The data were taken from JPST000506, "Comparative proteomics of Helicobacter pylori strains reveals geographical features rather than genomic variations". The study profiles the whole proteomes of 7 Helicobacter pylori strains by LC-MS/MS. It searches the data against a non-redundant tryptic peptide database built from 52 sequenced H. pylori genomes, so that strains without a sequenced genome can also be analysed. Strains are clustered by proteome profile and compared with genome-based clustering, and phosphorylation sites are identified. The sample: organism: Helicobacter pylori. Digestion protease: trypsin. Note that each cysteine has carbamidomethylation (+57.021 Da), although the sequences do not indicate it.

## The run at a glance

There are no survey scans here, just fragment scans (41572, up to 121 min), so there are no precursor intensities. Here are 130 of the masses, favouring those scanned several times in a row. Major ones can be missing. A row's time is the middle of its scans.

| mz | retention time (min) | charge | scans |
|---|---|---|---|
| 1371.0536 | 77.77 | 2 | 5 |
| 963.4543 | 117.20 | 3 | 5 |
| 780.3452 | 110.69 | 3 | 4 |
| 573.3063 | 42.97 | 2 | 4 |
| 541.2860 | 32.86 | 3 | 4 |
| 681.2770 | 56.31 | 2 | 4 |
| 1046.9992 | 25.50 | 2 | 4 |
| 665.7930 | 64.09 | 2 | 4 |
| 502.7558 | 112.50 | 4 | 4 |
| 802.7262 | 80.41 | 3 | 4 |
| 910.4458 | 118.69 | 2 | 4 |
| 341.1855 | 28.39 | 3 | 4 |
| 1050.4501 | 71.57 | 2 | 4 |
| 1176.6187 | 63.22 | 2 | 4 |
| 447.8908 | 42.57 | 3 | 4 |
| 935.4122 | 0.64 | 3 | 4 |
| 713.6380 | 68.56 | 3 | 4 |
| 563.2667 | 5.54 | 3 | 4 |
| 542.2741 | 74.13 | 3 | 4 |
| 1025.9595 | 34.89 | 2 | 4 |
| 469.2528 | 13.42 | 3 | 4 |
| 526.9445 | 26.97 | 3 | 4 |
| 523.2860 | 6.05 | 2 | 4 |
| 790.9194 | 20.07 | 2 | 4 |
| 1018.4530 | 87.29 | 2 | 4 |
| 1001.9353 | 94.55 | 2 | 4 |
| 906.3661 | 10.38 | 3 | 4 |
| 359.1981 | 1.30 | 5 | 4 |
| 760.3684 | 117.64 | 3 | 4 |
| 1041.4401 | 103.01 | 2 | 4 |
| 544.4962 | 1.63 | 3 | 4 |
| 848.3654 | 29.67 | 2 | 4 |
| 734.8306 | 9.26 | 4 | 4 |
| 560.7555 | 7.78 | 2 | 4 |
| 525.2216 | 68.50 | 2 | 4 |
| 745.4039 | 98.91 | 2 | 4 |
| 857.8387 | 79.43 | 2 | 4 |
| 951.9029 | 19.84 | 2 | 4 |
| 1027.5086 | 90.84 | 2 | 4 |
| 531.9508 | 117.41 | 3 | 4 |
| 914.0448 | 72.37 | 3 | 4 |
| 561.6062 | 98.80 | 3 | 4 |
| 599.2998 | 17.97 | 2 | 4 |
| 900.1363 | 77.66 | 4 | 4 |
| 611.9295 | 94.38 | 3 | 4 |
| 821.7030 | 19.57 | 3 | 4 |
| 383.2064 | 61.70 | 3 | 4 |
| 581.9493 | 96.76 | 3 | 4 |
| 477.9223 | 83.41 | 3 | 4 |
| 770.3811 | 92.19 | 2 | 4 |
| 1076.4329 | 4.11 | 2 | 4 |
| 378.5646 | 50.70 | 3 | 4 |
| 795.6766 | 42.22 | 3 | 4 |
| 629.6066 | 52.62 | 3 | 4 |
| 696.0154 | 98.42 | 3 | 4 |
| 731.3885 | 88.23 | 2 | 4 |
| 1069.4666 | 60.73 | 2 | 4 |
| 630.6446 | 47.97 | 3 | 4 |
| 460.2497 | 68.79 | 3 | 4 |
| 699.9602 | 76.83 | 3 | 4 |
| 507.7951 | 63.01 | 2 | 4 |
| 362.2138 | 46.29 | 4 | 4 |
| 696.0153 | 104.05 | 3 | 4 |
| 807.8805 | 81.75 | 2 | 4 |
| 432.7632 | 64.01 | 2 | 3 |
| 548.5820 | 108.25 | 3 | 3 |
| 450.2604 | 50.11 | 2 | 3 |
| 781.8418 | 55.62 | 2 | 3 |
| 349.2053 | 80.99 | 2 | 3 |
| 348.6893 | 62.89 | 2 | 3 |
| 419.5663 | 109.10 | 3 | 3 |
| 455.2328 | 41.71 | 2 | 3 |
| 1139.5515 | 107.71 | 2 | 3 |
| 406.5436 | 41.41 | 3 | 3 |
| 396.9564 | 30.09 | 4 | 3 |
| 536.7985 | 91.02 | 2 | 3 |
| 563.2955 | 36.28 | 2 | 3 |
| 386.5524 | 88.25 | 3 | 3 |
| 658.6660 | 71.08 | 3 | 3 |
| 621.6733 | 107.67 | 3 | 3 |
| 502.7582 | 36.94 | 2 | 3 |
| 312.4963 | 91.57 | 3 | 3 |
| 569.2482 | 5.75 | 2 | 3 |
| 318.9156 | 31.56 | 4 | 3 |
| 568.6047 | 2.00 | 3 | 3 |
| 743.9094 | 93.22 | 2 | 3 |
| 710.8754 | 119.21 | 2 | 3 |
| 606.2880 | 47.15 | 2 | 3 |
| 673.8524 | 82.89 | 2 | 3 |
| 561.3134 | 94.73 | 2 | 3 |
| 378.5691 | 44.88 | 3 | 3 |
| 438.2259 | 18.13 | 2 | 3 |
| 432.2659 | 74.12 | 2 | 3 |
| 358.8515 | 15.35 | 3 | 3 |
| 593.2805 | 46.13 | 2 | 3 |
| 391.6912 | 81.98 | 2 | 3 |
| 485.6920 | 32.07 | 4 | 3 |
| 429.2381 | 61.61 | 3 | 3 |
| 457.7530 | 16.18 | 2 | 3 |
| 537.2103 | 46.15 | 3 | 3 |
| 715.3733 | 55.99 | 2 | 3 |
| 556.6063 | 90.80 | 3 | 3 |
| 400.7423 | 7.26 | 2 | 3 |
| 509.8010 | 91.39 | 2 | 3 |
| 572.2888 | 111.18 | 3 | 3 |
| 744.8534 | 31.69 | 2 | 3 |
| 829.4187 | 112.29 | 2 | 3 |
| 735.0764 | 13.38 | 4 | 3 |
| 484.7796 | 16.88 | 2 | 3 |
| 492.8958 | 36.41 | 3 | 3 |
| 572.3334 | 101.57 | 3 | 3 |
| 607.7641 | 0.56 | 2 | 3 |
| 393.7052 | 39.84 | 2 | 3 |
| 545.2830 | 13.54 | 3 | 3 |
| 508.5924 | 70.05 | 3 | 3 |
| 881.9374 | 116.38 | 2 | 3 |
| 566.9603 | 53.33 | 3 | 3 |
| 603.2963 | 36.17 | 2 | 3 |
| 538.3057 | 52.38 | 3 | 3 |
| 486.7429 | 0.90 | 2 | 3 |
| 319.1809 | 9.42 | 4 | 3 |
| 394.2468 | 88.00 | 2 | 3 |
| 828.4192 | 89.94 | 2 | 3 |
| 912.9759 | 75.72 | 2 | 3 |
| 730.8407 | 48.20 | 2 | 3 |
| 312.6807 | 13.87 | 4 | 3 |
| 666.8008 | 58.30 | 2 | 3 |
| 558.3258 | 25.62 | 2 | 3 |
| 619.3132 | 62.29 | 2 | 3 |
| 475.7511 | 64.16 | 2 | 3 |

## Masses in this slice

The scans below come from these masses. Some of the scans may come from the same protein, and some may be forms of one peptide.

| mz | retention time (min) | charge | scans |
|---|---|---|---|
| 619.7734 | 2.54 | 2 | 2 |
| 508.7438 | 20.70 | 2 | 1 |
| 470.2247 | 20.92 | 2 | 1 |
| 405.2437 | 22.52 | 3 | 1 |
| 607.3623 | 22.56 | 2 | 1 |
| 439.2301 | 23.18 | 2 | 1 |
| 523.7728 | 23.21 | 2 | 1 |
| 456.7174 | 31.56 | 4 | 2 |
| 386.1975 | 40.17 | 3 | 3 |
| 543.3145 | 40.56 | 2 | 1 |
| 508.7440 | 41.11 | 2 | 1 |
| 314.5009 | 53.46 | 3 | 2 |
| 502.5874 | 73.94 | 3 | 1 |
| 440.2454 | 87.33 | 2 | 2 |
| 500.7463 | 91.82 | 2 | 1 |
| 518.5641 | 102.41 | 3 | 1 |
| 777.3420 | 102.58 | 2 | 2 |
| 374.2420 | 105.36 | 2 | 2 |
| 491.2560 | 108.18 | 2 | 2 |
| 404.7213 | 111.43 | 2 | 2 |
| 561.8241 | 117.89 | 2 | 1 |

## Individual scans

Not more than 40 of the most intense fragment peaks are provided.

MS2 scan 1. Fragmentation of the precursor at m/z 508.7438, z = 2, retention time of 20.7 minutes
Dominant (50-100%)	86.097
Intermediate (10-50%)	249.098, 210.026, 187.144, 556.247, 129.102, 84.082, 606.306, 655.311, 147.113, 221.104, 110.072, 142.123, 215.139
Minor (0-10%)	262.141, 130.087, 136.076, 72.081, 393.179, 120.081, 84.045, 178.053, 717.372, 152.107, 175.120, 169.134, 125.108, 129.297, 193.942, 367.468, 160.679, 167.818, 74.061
Peak identities: 72.081 immonium V, 74.061 immonium T, 84.082 immonium K-NH3, 86.097 immonium L/I, 129.102 y1-H2O, 130.087 y1-NH3, 136.076 immonium Y, 147.113 y1, 187.144 a2, 215.139 b2, 262.141 y2, 393.179 y3, 556.247 y4, 606.306 b5-H2O, 655.311 y5
Likeliest peptide: LTM[+15.9949]VYMDK
Posterior probability: 99%

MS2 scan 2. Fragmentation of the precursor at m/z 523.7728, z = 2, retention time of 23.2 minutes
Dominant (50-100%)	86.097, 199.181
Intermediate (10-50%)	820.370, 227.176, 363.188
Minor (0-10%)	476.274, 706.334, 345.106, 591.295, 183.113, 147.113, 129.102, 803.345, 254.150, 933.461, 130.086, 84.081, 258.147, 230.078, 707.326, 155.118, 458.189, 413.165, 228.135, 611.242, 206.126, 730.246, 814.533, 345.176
Peak identities: 84.081 immonium K-NH3, 86.097 immonium L/I, 129.102 y1-H2O, 130.086 y1-NH3, 147.113 y1, 199.181 a2, 227.176 b2, 228.135 int. LN, 230.078 int. ND, 258.147 y2-H2O, 345.106 int. NDD, 345.176 y3-H2O, 363.188 y3, 458.189 int. LNDD, 476.274 y4, 591.295 y5, 706.334 y6, 803.345 y7-NH3, 820.370 y7, 933.461 y8
Likeliest peptide: ILNDDLSEK
Posterior probability: 99%

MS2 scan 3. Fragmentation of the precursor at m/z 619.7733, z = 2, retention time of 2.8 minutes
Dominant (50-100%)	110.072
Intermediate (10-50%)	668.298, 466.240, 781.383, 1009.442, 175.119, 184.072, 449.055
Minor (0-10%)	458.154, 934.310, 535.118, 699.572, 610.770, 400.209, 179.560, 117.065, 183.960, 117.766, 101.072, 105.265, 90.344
Peak identities: 101.072 immonium Q, 175.119 y1, 466.240 y3, 610.770 precursor-H2O²⁺, 668.298 y5, 781.383 y6
Likeliest peptide: NDGGNLSDYQR
Posterior probability: 90%

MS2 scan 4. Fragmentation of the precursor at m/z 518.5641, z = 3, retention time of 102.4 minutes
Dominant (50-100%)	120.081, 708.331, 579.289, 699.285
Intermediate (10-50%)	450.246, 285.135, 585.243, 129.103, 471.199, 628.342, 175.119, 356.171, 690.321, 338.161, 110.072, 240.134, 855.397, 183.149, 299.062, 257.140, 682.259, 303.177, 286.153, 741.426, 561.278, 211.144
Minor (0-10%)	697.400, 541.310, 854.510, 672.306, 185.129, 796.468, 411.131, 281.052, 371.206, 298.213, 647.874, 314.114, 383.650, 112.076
Peak identities: 110.072 immonium H, 120.081 immonium F, 175.119 y1, 257.140 a2, 285.135 b2, 286.153 y2-NH3, 303.177 y2, 338.161 b3-H2O, 356.171 b3, 450.246 y3, 471.199 b4, 561.278 y4-H2O, 579.289 y4, 585.243 b5, 682.259 b6-NH3, 690.321 y5-H2O, 699.285 b6, 708.331 y5, 855.397 y6
Likeliest peptide: HFADNNFEEFQR
Posterior probability: 99%

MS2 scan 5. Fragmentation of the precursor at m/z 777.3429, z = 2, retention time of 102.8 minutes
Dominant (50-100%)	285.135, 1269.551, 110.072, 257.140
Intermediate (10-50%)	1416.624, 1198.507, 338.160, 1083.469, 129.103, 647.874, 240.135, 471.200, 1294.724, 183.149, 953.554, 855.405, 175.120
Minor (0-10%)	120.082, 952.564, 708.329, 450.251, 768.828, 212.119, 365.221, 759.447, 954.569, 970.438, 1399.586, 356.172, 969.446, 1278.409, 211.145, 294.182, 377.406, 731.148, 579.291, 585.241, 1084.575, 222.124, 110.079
The same neutral mass as scan 4, at another charge and at about the same time. Recurring here: scan 4's b3, b4, b5, y1, y3, y4, y5 and y6.
Peak identities: 110.072 immonium H, 120.082 immonium F, 175.120 y1, 257.140 a2, 285.135 b2, 338.160 b3-H2O, 356.172 b3, 450.251 y3, 471.200 b4, 579.291 y4, 585.241 b5, 708.329 y5, 768.828 precursor-NH3²⁺, 855.405 y6, 969.446 y7, 1198.507 y9, 1269.551 y10, 1399.586 y11-NH3, 1416.624 y11
Likeliest peptide: HFADNNFEEFQR
Posterior probability: 99%

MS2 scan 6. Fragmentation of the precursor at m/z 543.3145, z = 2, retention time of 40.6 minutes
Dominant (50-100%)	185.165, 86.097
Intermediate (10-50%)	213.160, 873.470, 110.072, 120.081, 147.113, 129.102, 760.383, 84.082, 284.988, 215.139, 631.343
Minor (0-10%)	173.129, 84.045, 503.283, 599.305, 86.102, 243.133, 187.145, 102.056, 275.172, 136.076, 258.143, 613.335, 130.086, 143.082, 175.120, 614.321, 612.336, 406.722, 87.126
Peak identities: 84.045 immonium E-H2O, 84.082 immonium K-NH3, 86.097 immonium L/I, 102.056 immonium E, 129.102 y1-H2O, 130.086 y1-NH3, 147.113 y1, 185.165 a2, 213.160 b2, 215.139 int. IE-CO, 243.133 int. IE, 258.143 y2-NH3, 275.172 y2, 503.283 y4, 613.335 y5-H2O, 614.321 y5-NH3, 631.343 y5, 760.383 y6, 873.470 y7
Likeliest peptide: LVIEQEVQK
Posterior probability: 99%

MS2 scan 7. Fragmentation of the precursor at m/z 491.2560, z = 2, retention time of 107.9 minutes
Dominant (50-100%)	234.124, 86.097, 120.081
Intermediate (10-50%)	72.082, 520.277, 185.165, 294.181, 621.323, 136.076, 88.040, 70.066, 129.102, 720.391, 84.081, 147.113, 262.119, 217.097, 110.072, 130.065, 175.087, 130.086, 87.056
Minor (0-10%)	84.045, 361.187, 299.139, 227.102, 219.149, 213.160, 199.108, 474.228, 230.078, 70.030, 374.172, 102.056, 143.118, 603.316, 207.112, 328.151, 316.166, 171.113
Peak identities: 70.066 immonium P, 72.082 immonium V, 84.045 immonium E-H2O, 84.081 immonium K-NH3, 87.056 a1, 102.056 immonium E, 120.081 immonium F, 129.102 y1-H2O, 130.086 y1-NH3, 147.113 y1, 171.113 int. TP-CO, 199.108 int. TP, 227.102 int. PE, 234.124 a2, 262.119 b2, 294.181 y2, 328.151 int. TPE, 361.187 b3, 374.172 int. PEF, 520.277 y4, 603.316 y5-H2O, 621.323 y5, 720.391 y6
Likeliest peptide: NFVTPEFK
Posterior probability: 99%

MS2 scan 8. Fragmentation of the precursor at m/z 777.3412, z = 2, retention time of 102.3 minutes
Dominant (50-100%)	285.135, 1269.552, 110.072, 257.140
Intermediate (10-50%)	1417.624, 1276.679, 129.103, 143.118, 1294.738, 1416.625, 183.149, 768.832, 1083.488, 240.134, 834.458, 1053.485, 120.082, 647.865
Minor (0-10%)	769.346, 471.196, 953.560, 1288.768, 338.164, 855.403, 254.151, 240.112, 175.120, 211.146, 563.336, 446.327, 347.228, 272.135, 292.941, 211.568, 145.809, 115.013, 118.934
The same neutral mass as scan 4, in a different charge state and at about the same time. The peaks in common include that scan's b2, b4, y1 and y6.
Peak identities: 110.072 immonium H, 120.082 immonium F, 175.120 y1, 257.140 a2, 285.135 b2, 338.164 b3-H2O, 471.196 b4, 768.832 precursor-NH3²⁺, 855.403 y6, 1083.488 y8, 1269.552 y10, 1416.625 y11
Likeliest peptide: HFADNNFEEFQR
Posterior probability: 90%

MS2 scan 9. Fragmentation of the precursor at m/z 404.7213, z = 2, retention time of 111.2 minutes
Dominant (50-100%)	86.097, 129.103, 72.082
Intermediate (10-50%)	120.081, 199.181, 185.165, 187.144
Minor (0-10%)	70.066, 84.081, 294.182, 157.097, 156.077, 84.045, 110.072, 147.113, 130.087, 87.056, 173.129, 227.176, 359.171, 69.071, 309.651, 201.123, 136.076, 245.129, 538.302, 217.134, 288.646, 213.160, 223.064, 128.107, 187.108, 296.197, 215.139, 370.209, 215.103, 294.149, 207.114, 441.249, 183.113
Peak identities: 70.066 immonium P, 72.082 immonium V, 84.081 immonium K-NH3, 87.056 immonium N, 120.081 immonium F, 129.103 a2, 130.087 y1-NH3, 147.113 y1, 157.097 b2, 217.134 int. PF-CO, 245.129 int. PF, 294.182 y2, 359.171 int. NPF, 441.249 y3, 538.302 y4
Likeliest peptide: GVNPFFK
Posterior probability: 98%

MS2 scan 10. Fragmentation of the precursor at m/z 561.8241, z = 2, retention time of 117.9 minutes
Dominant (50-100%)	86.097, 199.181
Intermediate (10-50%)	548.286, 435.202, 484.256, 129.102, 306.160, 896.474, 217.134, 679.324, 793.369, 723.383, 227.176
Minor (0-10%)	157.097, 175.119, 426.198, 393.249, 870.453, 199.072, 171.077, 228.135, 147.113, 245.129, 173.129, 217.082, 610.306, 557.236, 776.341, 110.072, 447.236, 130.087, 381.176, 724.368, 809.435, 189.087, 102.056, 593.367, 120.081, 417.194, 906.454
Peak identities: 86.097 immonium L/I, 120.081 immonium F, 129.102 y1-H2O, 130.087 y1-NH3, 147.113 y1, 171.077 int. ST-H2O, 189.087 int. ST, 199.181 a2, 227.176 b2, 393.249 y3, 593.367 y5, 809.435 y7, 896.474 y8
Likeliest peptide: ILSTDTVFVK
Posterior probability: 99%
Likely interfering peptide: ESLNMIEMR (2+, m/z 561.77): 175.119 y1, 217.082 b2, 306.160 y2, 435.202 y3, 548.286 y4, 679.324 y5, 793.369 y6, 906.454 y7

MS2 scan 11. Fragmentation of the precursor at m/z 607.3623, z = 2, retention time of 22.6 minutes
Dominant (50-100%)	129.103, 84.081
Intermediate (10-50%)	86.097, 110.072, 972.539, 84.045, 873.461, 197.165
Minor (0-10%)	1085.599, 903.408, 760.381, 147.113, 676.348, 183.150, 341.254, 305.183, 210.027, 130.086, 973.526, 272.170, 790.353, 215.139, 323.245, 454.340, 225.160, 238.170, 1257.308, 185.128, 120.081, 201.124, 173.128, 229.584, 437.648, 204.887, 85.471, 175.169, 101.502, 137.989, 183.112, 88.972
Compared with scan 6, the neutral mass is about 128.10 Da heavier. Shared peaks include scan 6's y1, y6 and y7. Moved by the same mass: scan 6's b2 to 341.254 (b3 here).
Peak identities: 84.045 immonium E-H2O, 84.081 immonium K-NH3, 86.097 immonium L/I, 129.103 y1-H2O, 130.086 y1-NH3, 147.113 y1, 225.160 b2-NH3, 323.245 b3-H2O, 341.254 b3, 454.340 b4, 760.381 y6, 873.461 y7, 972.539 y8, 1085.599 y9
Likeliest peptide: KLVIEQEVQK
Posterior probability: 99%

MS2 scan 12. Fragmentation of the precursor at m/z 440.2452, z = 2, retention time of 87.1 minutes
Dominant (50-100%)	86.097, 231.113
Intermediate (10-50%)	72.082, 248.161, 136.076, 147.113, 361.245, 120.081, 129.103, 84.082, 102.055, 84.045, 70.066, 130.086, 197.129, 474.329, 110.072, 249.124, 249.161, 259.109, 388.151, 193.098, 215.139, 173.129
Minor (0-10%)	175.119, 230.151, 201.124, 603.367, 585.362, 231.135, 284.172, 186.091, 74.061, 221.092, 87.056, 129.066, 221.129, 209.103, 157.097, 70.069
Peak identities: 74.061 immonium T, 84.045 immonium E-H2O, 84.082 immonium K-NH3, 86.097 immonium L/I, 102.055 a1, 120.081 immonium F, 129.103 y1-H2O, 130.086 y1-NH3, 147.113 y1, 197.129 int. IT-H2O, 215.139 int. IT, 230.151 y2-H2O, 231.135 y2-NH3, 248.161 y2, 249.124 a2, 259.109 b2-H2O, 361.245 y3, 388.151 b3-H2O, 474.329 y4, 585.362 y5-H2O, 603.367 y5
Likeliest peptide: EFEIITK
Posterior probability: 98%

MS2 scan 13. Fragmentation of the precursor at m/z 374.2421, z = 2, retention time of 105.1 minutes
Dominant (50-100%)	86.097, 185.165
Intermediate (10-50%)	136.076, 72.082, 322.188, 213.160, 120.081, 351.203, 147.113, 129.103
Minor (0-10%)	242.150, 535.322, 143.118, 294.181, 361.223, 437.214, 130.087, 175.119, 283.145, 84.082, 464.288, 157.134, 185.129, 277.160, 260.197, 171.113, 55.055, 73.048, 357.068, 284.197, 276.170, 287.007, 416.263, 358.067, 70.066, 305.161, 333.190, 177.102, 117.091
Peak identities: 72.082 immonium V, 84.082 immonium K-NH3, 86.097 immonium L/I, 120.081 immonium F, 129.103 y1-H2O, 130.087 y1-NH3, 143.118 int. VA-CO, 147.113 y1, 157.134 int. AL-CO, 171.113 int. VA, 185.129 int. AL, 185.165 a2, 213.160 b2, 242.150 int. ALG, 276.170 y2-H2O, 284.197 b3, 294.181 y2, 333.190 y3-H2O, 351.203 y3, 464.288 y4, 535.322 y5
Likeliest peptide: LVALGFK
Posterior probability: 50%
Close rivals: LVAIGFK (prob. 50%)
The sequence fits with Ile and with Leu.

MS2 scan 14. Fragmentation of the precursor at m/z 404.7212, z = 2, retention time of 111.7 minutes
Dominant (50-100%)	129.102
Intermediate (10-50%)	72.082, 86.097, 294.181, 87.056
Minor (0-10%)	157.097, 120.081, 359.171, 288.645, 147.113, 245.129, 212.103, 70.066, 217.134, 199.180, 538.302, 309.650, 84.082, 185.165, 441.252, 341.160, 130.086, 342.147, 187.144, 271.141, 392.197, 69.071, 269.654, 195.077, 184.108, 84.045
The same precursor as scan 9. The peaks in common include scan 9's b2, y1, y2, y3 and y4.
Peak identities: 70.066 immonium P, 72.082 immonium V, 84.082 immonium K-NH3, 87.056 immonium N, 120.081 immonium F, 129.102 a2, 130.086 y1-NH3, 147.113 y1, 157.097 b2, 184.108 int. NP-CO, 212.103 int. NP, 217.134 int. PF-CO, 245.129 int. PF, 269.654 y4²⁺, 271.141 b3, 294.181 y2, 359.171 int. NPF, 392.197 int. PFF, 441.252 y3, 538.302 y4
Likeliest peptide: GVNPFFK
Posterior probability: 98%

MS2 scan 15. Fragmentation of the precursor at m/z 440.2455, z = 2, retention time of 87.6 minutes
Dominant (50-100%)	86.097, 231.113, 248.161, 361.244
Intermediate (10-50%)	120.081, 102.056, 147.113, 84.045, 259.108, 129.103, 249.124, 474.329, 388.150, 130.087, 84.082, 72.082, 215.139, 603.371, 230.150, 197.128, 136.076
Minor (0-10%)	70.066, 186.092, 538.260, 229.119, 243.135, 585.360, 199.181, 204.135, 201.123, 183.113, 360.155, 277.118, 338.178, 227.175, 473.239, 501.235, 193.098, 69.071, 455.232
The same precursor as scan 12. Shared peaks include that scan's y1, y2, y3, y4 and y5.
Peak identities: 84.045 immonium E-H2O, 84.082 immonium K-NH3, 86.097 immonium L/I, 102.056 a1, 120.081 immonium F, 129.103 y1-H2O, 130.087 y1-NH3, 147.113 y1, 197.128 int. IT-H2O, 199.181 int. II-CO, 215.139 int. IT, 227.175 int. II, 230.150 y2-H2O, 243.135 int. EI, 248.161 y2, 249.124 a2, 259.108 b2-H2O, 277.118 b2, 361.244 y3, 388.150 b3-H2O, 474.329 y4, 501.235 b4-H2O, 585.360 y5-H2O, 603.371 y5
Likeliest peptide: EFEIITK
Posterior probability: 99%

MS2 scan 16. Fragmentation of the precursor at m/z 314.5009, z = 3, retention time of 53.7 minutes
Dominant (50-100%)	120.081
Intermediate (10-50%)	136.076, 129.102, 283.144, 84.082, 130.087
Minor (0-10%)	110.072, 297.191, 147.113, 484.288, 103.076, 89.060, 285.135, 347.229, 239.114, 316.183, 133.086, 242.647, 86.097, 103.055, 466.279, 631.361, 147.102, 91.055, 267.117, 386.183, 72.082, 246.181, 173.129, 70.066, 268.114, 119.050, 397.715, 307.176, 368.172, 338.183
Peak identities: 72.082 immonium V, 84.082 immonium K-NH3, 110.072 immonium H, 120.081 immonium F, 129.102 y1-H2O, 130.087 y1-NH3, 136.076 immonium Y, 147.113 y1, 239.114 int. HT, 242.647 y4²⁺, 246.181 y2, 283.144 a2, 285.135 int. FH, 307.176 y5-H2O²⁺, 316.183 y5²⁺, 338.183 int. HTV, 347.229 y3, 368.172 int. FHT-H2O, 386.183 int. FHT, 397.715 y6²⁺, 466.279 y4-H2O, 484.288 y4, 631.361 y5
Likeliest peptide: FYFHTVK
Posterior probability: 99%

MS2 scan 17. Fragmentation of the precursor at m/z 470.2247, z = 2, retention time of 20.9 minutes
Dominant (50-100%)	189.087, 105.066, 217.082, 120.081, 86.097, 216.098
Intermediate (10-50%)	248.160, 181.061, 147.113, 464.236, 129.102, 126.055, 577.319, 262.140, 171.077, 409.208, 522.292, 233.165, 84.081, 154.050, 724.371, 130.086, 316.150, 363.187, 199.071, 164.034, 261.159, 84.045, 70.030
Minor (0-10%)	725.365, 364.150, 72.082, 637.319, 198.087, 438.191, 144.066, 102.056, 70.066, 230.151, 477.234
Peak identities: 84.045 immonium Q-NH3, 84.081 immonium K-NH3, 86.097 immonium L/I, 120.081 immonium F, 129.102 y1-H2O, 130.086 y1-NH3, 147.113 y1, 198.087 b2-H2O, 199.071 b2-NH3, 216.098 b2, 262.140 y2, 316.150 int. SDL, 409.208 y3, 522.292 y4, 637.319 y5
Likeliest peptide: SQSDLFDK
Posterior probability: 99%
Likely interfering peptide: SEFLTDTK (2+, m/z 470.74): 217.082 b2, 248.160 y2, 363.187 y3, 364.150 b3, 464.236 y4, 477.234 b4, 577.319 y5

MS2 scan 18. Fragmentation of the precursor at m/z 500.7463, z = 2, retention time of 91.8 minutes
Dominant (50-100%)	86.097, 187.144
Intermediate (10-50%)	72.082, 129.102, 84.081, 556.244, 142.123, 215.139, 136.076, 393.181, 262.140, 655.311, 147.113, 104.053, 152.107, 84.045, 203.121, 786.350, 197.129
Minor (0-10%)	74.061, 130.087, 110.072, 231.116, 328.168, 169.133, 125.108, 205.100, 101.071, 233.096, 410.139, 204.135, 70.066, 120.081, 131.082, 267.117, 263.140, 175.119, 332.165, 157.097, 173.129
Compared with scan 1, this peptide measures about 16.00 Da lighter. Shared peaks include scan 1's b2, y1, y2, y3, y4 and y5.
Peak identities: 72.082 immonium V, 74.061 immonium T, 84.081 immonium K-NH3, 86.097 immonium L/I, 104.053 immonium M, 129.102 y1-H2O, 130.087 y1-NH3, 136.076 immonium Y, 147.113 y1, 187.144 a2, 197.129 b2-H2O, 203.121 int. MV-CO, 205.100 int. TM-CO, 215.139 b2, 231.116 int. MV, 233.096 int. TM, 262.140 y2, 263.140 int. VY, 328.168 b3-H2O, 332.165 int. TMV, 393.181 y3, 410.139 int. YMD, 556.244 y4, 655.311 y5, 786.350 y6
Likeliest peptide: LTMVYMDK
Posterior probability: 99%

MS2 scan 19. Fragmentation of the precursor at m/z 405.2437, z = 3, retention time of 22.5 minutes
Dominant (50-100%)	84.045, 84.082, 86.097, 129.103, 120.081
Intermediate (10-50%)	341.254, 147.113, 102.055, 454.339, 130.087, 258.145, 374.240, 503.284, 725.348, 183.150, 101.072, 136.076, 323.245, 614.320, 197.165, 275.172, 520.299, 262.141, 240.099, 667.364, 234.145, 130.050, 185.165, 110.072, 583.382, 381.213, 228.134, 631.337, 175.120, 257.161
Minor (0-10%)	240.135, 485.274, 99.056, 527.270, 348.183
The same neutral mass as scan 11, in a different charge state and at about the same time. The peaks in common include that scan's b3, b4 and y1.
Peak identities: 84.045 immonium E-H2O, 84.082 immonium K-NH3, 86.097 immonium L/I, 101.072 immonium Q, 102.055 immonium E, 129.103 y1-H2O, 130.087 y1-NH3, 147.113 y1, 257.161 y2-H2O, 258.145 y2-NH3, 275.172 y2, 323.245 b3-H2O, 341.254 b3, 374.240 y3, 454.339 b4, 485.274 y4-H2O, 503.284 y4, 583.382 b5, 614.320 y5-NH3, 631.337 y5
Likeliest peptide: KLVIEQEVQK
Posterior probability: 98%

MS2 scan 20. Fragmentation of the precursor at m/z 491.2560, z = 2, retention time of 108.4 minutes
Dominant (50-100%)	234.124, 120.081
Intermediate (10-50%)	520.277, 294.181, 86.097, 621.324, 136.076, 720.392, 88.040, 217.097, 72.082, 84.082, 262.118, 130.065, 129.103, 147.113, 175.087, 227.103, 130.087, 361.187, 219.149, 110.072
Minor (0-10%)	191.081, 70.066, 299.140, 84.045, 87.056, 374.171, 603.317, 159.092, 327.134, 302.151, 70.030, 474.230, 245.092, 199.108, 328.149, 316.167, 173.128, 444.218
Same precursor as scan 7. The peaks in common include that scan's b2, b3, y1, y2, y4, y5 and y6.
Peak identities: 70.066 immonium P, 72.082 immonium V, 84.045 immonium E-H2O, 84.082 immonium K-NH3, 87.056 a1, 120.081 immonium F, 129.103 y1-H2O, 130.087 y1-NH3, 147.113 y1, 199.108 int. TP, 227.103 int. PE, 234.124 a2, 245.092 b2-NH3, 262.118 b2, 294.181 y2, 328.149 int. TPE, 361.187 b3, 374.171 int. PEF, 520.277 y4, 603.317 y5-H2O, 621.324 y5, 720.392 y6
Likeliest peptide: NFVTPEFK
Posterior probability: 99%

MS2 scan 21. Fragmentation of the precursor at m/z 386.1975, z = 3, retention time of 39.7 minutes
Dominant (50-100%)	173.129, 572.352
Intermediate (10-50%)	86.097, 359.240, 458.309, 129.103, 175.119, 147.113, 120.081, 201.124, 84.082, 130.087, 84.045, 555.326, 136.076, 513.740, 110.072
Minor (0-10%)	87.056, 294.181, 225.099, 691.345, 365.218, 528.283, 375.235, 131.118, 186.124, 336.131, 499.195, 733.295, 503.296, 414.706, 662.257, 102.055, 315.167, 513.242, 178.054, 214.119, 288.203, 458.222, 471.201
Peak identities: 84.045 immonium Q-NH3, 84.082 immonium K-NH3, 86.097 immonium L/I, 110.072 immonium H, 120.081 immonium F, 129.103 y1-H2O, 130.087 y1-NH3, 136.076 immonium Y, 147.113 y1, 294.181 y2, 365.218 y3, 414.706 y6²⁺, 458.222 y7²⁺, 513.242 y8-H2O²⁺, 513.740 y8-NH3²⁺, 528.283 y4, 691.345 y5
Likeliest peptide: LQSHYYAFK
Posterior probability: 99%

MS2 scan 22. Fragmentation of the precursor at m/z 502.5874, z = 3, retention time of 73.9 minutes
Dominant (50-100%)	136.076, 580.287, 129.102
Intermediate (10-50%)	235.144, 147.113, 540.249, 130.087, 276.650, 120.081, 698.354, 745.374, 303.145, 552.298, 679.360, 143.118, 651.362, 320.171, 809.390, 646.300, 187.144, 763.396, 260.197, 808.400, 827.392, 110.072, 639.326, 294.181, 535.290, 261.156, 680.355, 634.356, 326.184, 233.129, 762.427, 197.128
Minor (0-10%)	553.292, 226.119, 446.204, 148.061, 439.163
Peak identities: 129.102 y1-H2O, 130.087 y1-NH3, 136.076 immonium Y, 147.113 y1, 260.197 y2, 303.145 b2-NH3, 320.171 b2, 439.163 int. YM[+15.9949]Q, 535.290 y4, 580.287 b4, 634.356 y5-CH4SO, 651.362 a5, 679.360 b5, 698.354 y5, 763.396 y6-CH4SO, 808.400 b6, 809.390 y6-H2O, 827.392 y6
Likeliest peptide: YRPYVEYM[+15.9949]QIK
Posterior probability: 99%

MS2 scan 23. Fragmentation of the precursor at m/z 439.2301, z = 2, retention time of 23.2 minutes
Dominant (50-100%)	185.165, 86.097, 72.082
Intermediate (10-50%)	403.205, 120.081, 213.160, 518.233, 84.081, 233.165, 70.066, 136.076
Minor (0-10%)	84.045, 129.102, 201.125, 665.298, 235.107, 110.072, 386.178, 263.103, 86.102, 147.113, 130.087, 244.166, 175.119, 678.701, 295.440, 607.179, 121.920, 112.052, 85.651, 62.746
Peak identities: 72.082 immonium V, 86.097 immonium L/I, 120.081 immonium F, 175.119 y1, 185.165 a2, 213.160 b2, 235.107 int. FD-CO, 263.103 int. FD, 386.178 y4-NH3, 403.205 y4, 518.233 y5, 665.298 y6
Likeliest peptide: VLFDGGNR
Posterior probability: 95%

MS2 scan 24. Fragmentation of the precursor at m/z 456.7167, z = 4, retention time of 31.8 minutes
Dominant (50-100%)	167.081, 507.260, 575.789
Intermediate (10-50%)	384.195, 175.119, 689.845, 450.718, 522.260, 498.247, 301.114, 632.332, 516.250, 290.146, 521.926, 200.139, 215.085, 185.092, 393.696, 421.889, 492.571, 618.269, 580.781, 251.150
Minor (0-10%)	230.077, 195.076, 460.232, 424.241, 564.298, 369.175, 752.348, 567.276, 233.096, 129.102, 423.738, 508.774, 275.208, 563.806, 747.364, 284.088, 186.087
Peak identities: 175.119 y1, 186.087 int. AN, 230.077 int. ND, 233.096 a2, 251.150 int. IH, 290.146 y2, 301.114 int. AND, 384.195 y9³⁺, 393.696 y6²⁺, 421.889 y10³⁺, 450.718 y7²⁺, 460.232 y11³⁺, 498.247 y12³⁺, 507.260 y8²⁺, 521.926 y13³⁺, 522.260 y13³⁺+i, 567.276 y9-NH3²⁺, 575.789 y9²⁺, 632.332 y10²⁺, 689.845 y11²⁺
Likeliest peptide: EMANDIHLNPNREDR
Posterior probability: 99%

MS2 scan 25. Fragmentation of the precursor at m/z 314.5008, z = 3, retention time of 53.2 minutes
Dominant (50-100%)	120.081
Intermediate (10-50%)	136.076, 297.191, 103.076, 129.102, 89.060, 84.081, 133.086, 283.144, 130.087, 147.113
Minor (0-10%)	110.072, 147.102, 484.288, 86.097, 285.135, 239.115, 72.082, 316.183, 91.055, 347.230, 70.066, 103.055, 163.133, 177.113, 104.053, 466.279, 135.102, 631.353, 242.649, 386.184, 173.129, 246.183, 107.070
Same precursor as scan 16. Shared peaks include that scan's y1, y2, y3, y4, y4²⁺, y5 and y5²⁺.
Peak identities: 72.082 immonium V, 84.081 immonium K-NH3, 110.072 immonium H, 120.081 immonium F, 129.102 y1-H2O, 130.087 y1-NH3, 136.076 immonium Y, 147.113 y1, 239.115 int. HT, 242.649 y4²⁺, 246.183 y2, 283.144 a2, 285.135 int. FH, 316.183 y5²⁺, 347.230 y3, 386.184 int. FHT, 466.279 y4-H2O, 484.288 y4, 631.353 y5
Likeliest peptide: FYFHTVK
Posterior probability: 99%

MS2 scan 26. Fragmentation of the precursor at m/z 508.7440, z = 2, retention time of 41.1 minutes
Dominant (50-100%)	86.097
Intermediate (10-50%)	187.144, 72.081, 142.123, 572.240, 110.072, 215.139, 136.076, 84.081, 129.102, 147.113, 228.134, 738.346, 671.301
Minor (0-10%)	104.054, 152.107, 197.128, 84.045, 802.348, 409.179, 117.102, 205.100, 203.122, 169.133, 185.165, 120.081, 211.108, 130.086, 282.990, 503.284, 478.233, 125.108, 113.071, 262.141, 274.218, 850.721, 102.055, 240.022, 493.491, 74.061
The same precursor as scan 1, but 20 min later. A modification may sit on another residue here, which would move the fragments between the two sites. Shared peaks include that scan's b2, y1 and y2.
Peak identities: 72.081 immonium V, 74.061 immonium T, 84.081 immonium K-NH3, 86.097 immonium L/I, 104.054 immonium M, 129.102 y1-H2O, 130.086 y1-NH3, 136.076 immonium Y, 147.113 y1, 187.144 a2, 197.128 b2-H2O, 215.139 b2, 262.141 y2, 409.179 y3, 572.240 y4, 671.301 y5, 738.346 y6-CH4SO, 802.348 y6
Likeliest peptide: LTMVYM[+15.9949]DK
Posterior probability: 99%

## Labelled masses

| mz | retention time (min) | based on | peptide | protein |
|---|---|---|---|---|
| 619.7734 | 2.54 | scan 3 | NDGGNLSDYQR | cagE |
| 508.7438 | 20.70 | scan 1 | LTM[+15.9949]VYMDK | cagE |
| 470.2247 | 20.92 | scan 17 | SQSDLFDK | cagE |
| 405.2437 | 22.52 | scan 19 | KLVIEQEVQK | cagE |
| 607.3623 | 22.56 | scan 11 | KLVIEQEVQK | cagE |
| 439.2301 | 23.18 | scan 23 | VLFDGGNR | cagE |
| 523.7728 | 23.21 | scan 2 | ILNDDLSEK | cagE |
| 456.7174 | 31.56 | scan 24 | EMANDIHLNPNREDR | cagE |
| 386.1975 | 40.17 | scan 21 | LQSHYYAFK | bamD |
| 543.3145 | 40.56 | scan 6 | LVIEQEVQK | cagE |
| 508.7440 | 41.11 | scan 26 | LTMVYM[+15.9949]DK | cagE |
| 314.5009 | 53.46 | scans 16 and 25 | FYFHTVK | cagE |
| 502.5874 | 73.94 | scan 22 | YRPYVEYM[+15.9949]QIK | bamD |
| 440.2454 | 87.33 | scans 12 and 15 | EFEIITK | cagE |
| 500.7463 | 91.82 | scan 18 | LTMVYMDK | cagE |
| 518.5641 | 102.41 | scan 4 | HFADNNFEEFQR | cagE |
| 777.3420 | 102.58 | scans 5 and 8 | HFADNNFEEFQR | cagE |
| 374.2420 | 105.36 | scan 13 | LVALGFK (I or L uncertain) | cagE |
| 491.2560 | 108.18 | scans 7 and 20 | NFVTPEFK | cagE |
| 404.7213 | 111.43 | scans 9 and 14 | GVNPFFK | cagE |
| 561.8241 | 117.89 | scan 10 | ILSTDTVFVK | cagE |

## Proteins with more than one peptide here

- Scans 1, 2, 3, 4, 5, 6, 7, 8, 9, 10, 11, 12, 13, 14, 15, 16, 17, 18, 19, 20, 23, 24, 25 and 26: 15 peptides of Type IV secretion system protein CagE (cagE, Q48252). These scans cover residues 13-22, 38-52, 94-100, 140-154, 215-229, 288-299, 384-392, 406-413, 632-639, 890-900, 908-914 and 946-955 of its 983 residues.
- Scans 21 and 22: 2 peptides of Outer membrane protein assembly factor BamD (bamD, O25930). These scans cover residues 118-126 and 154-164 of its 220 residues.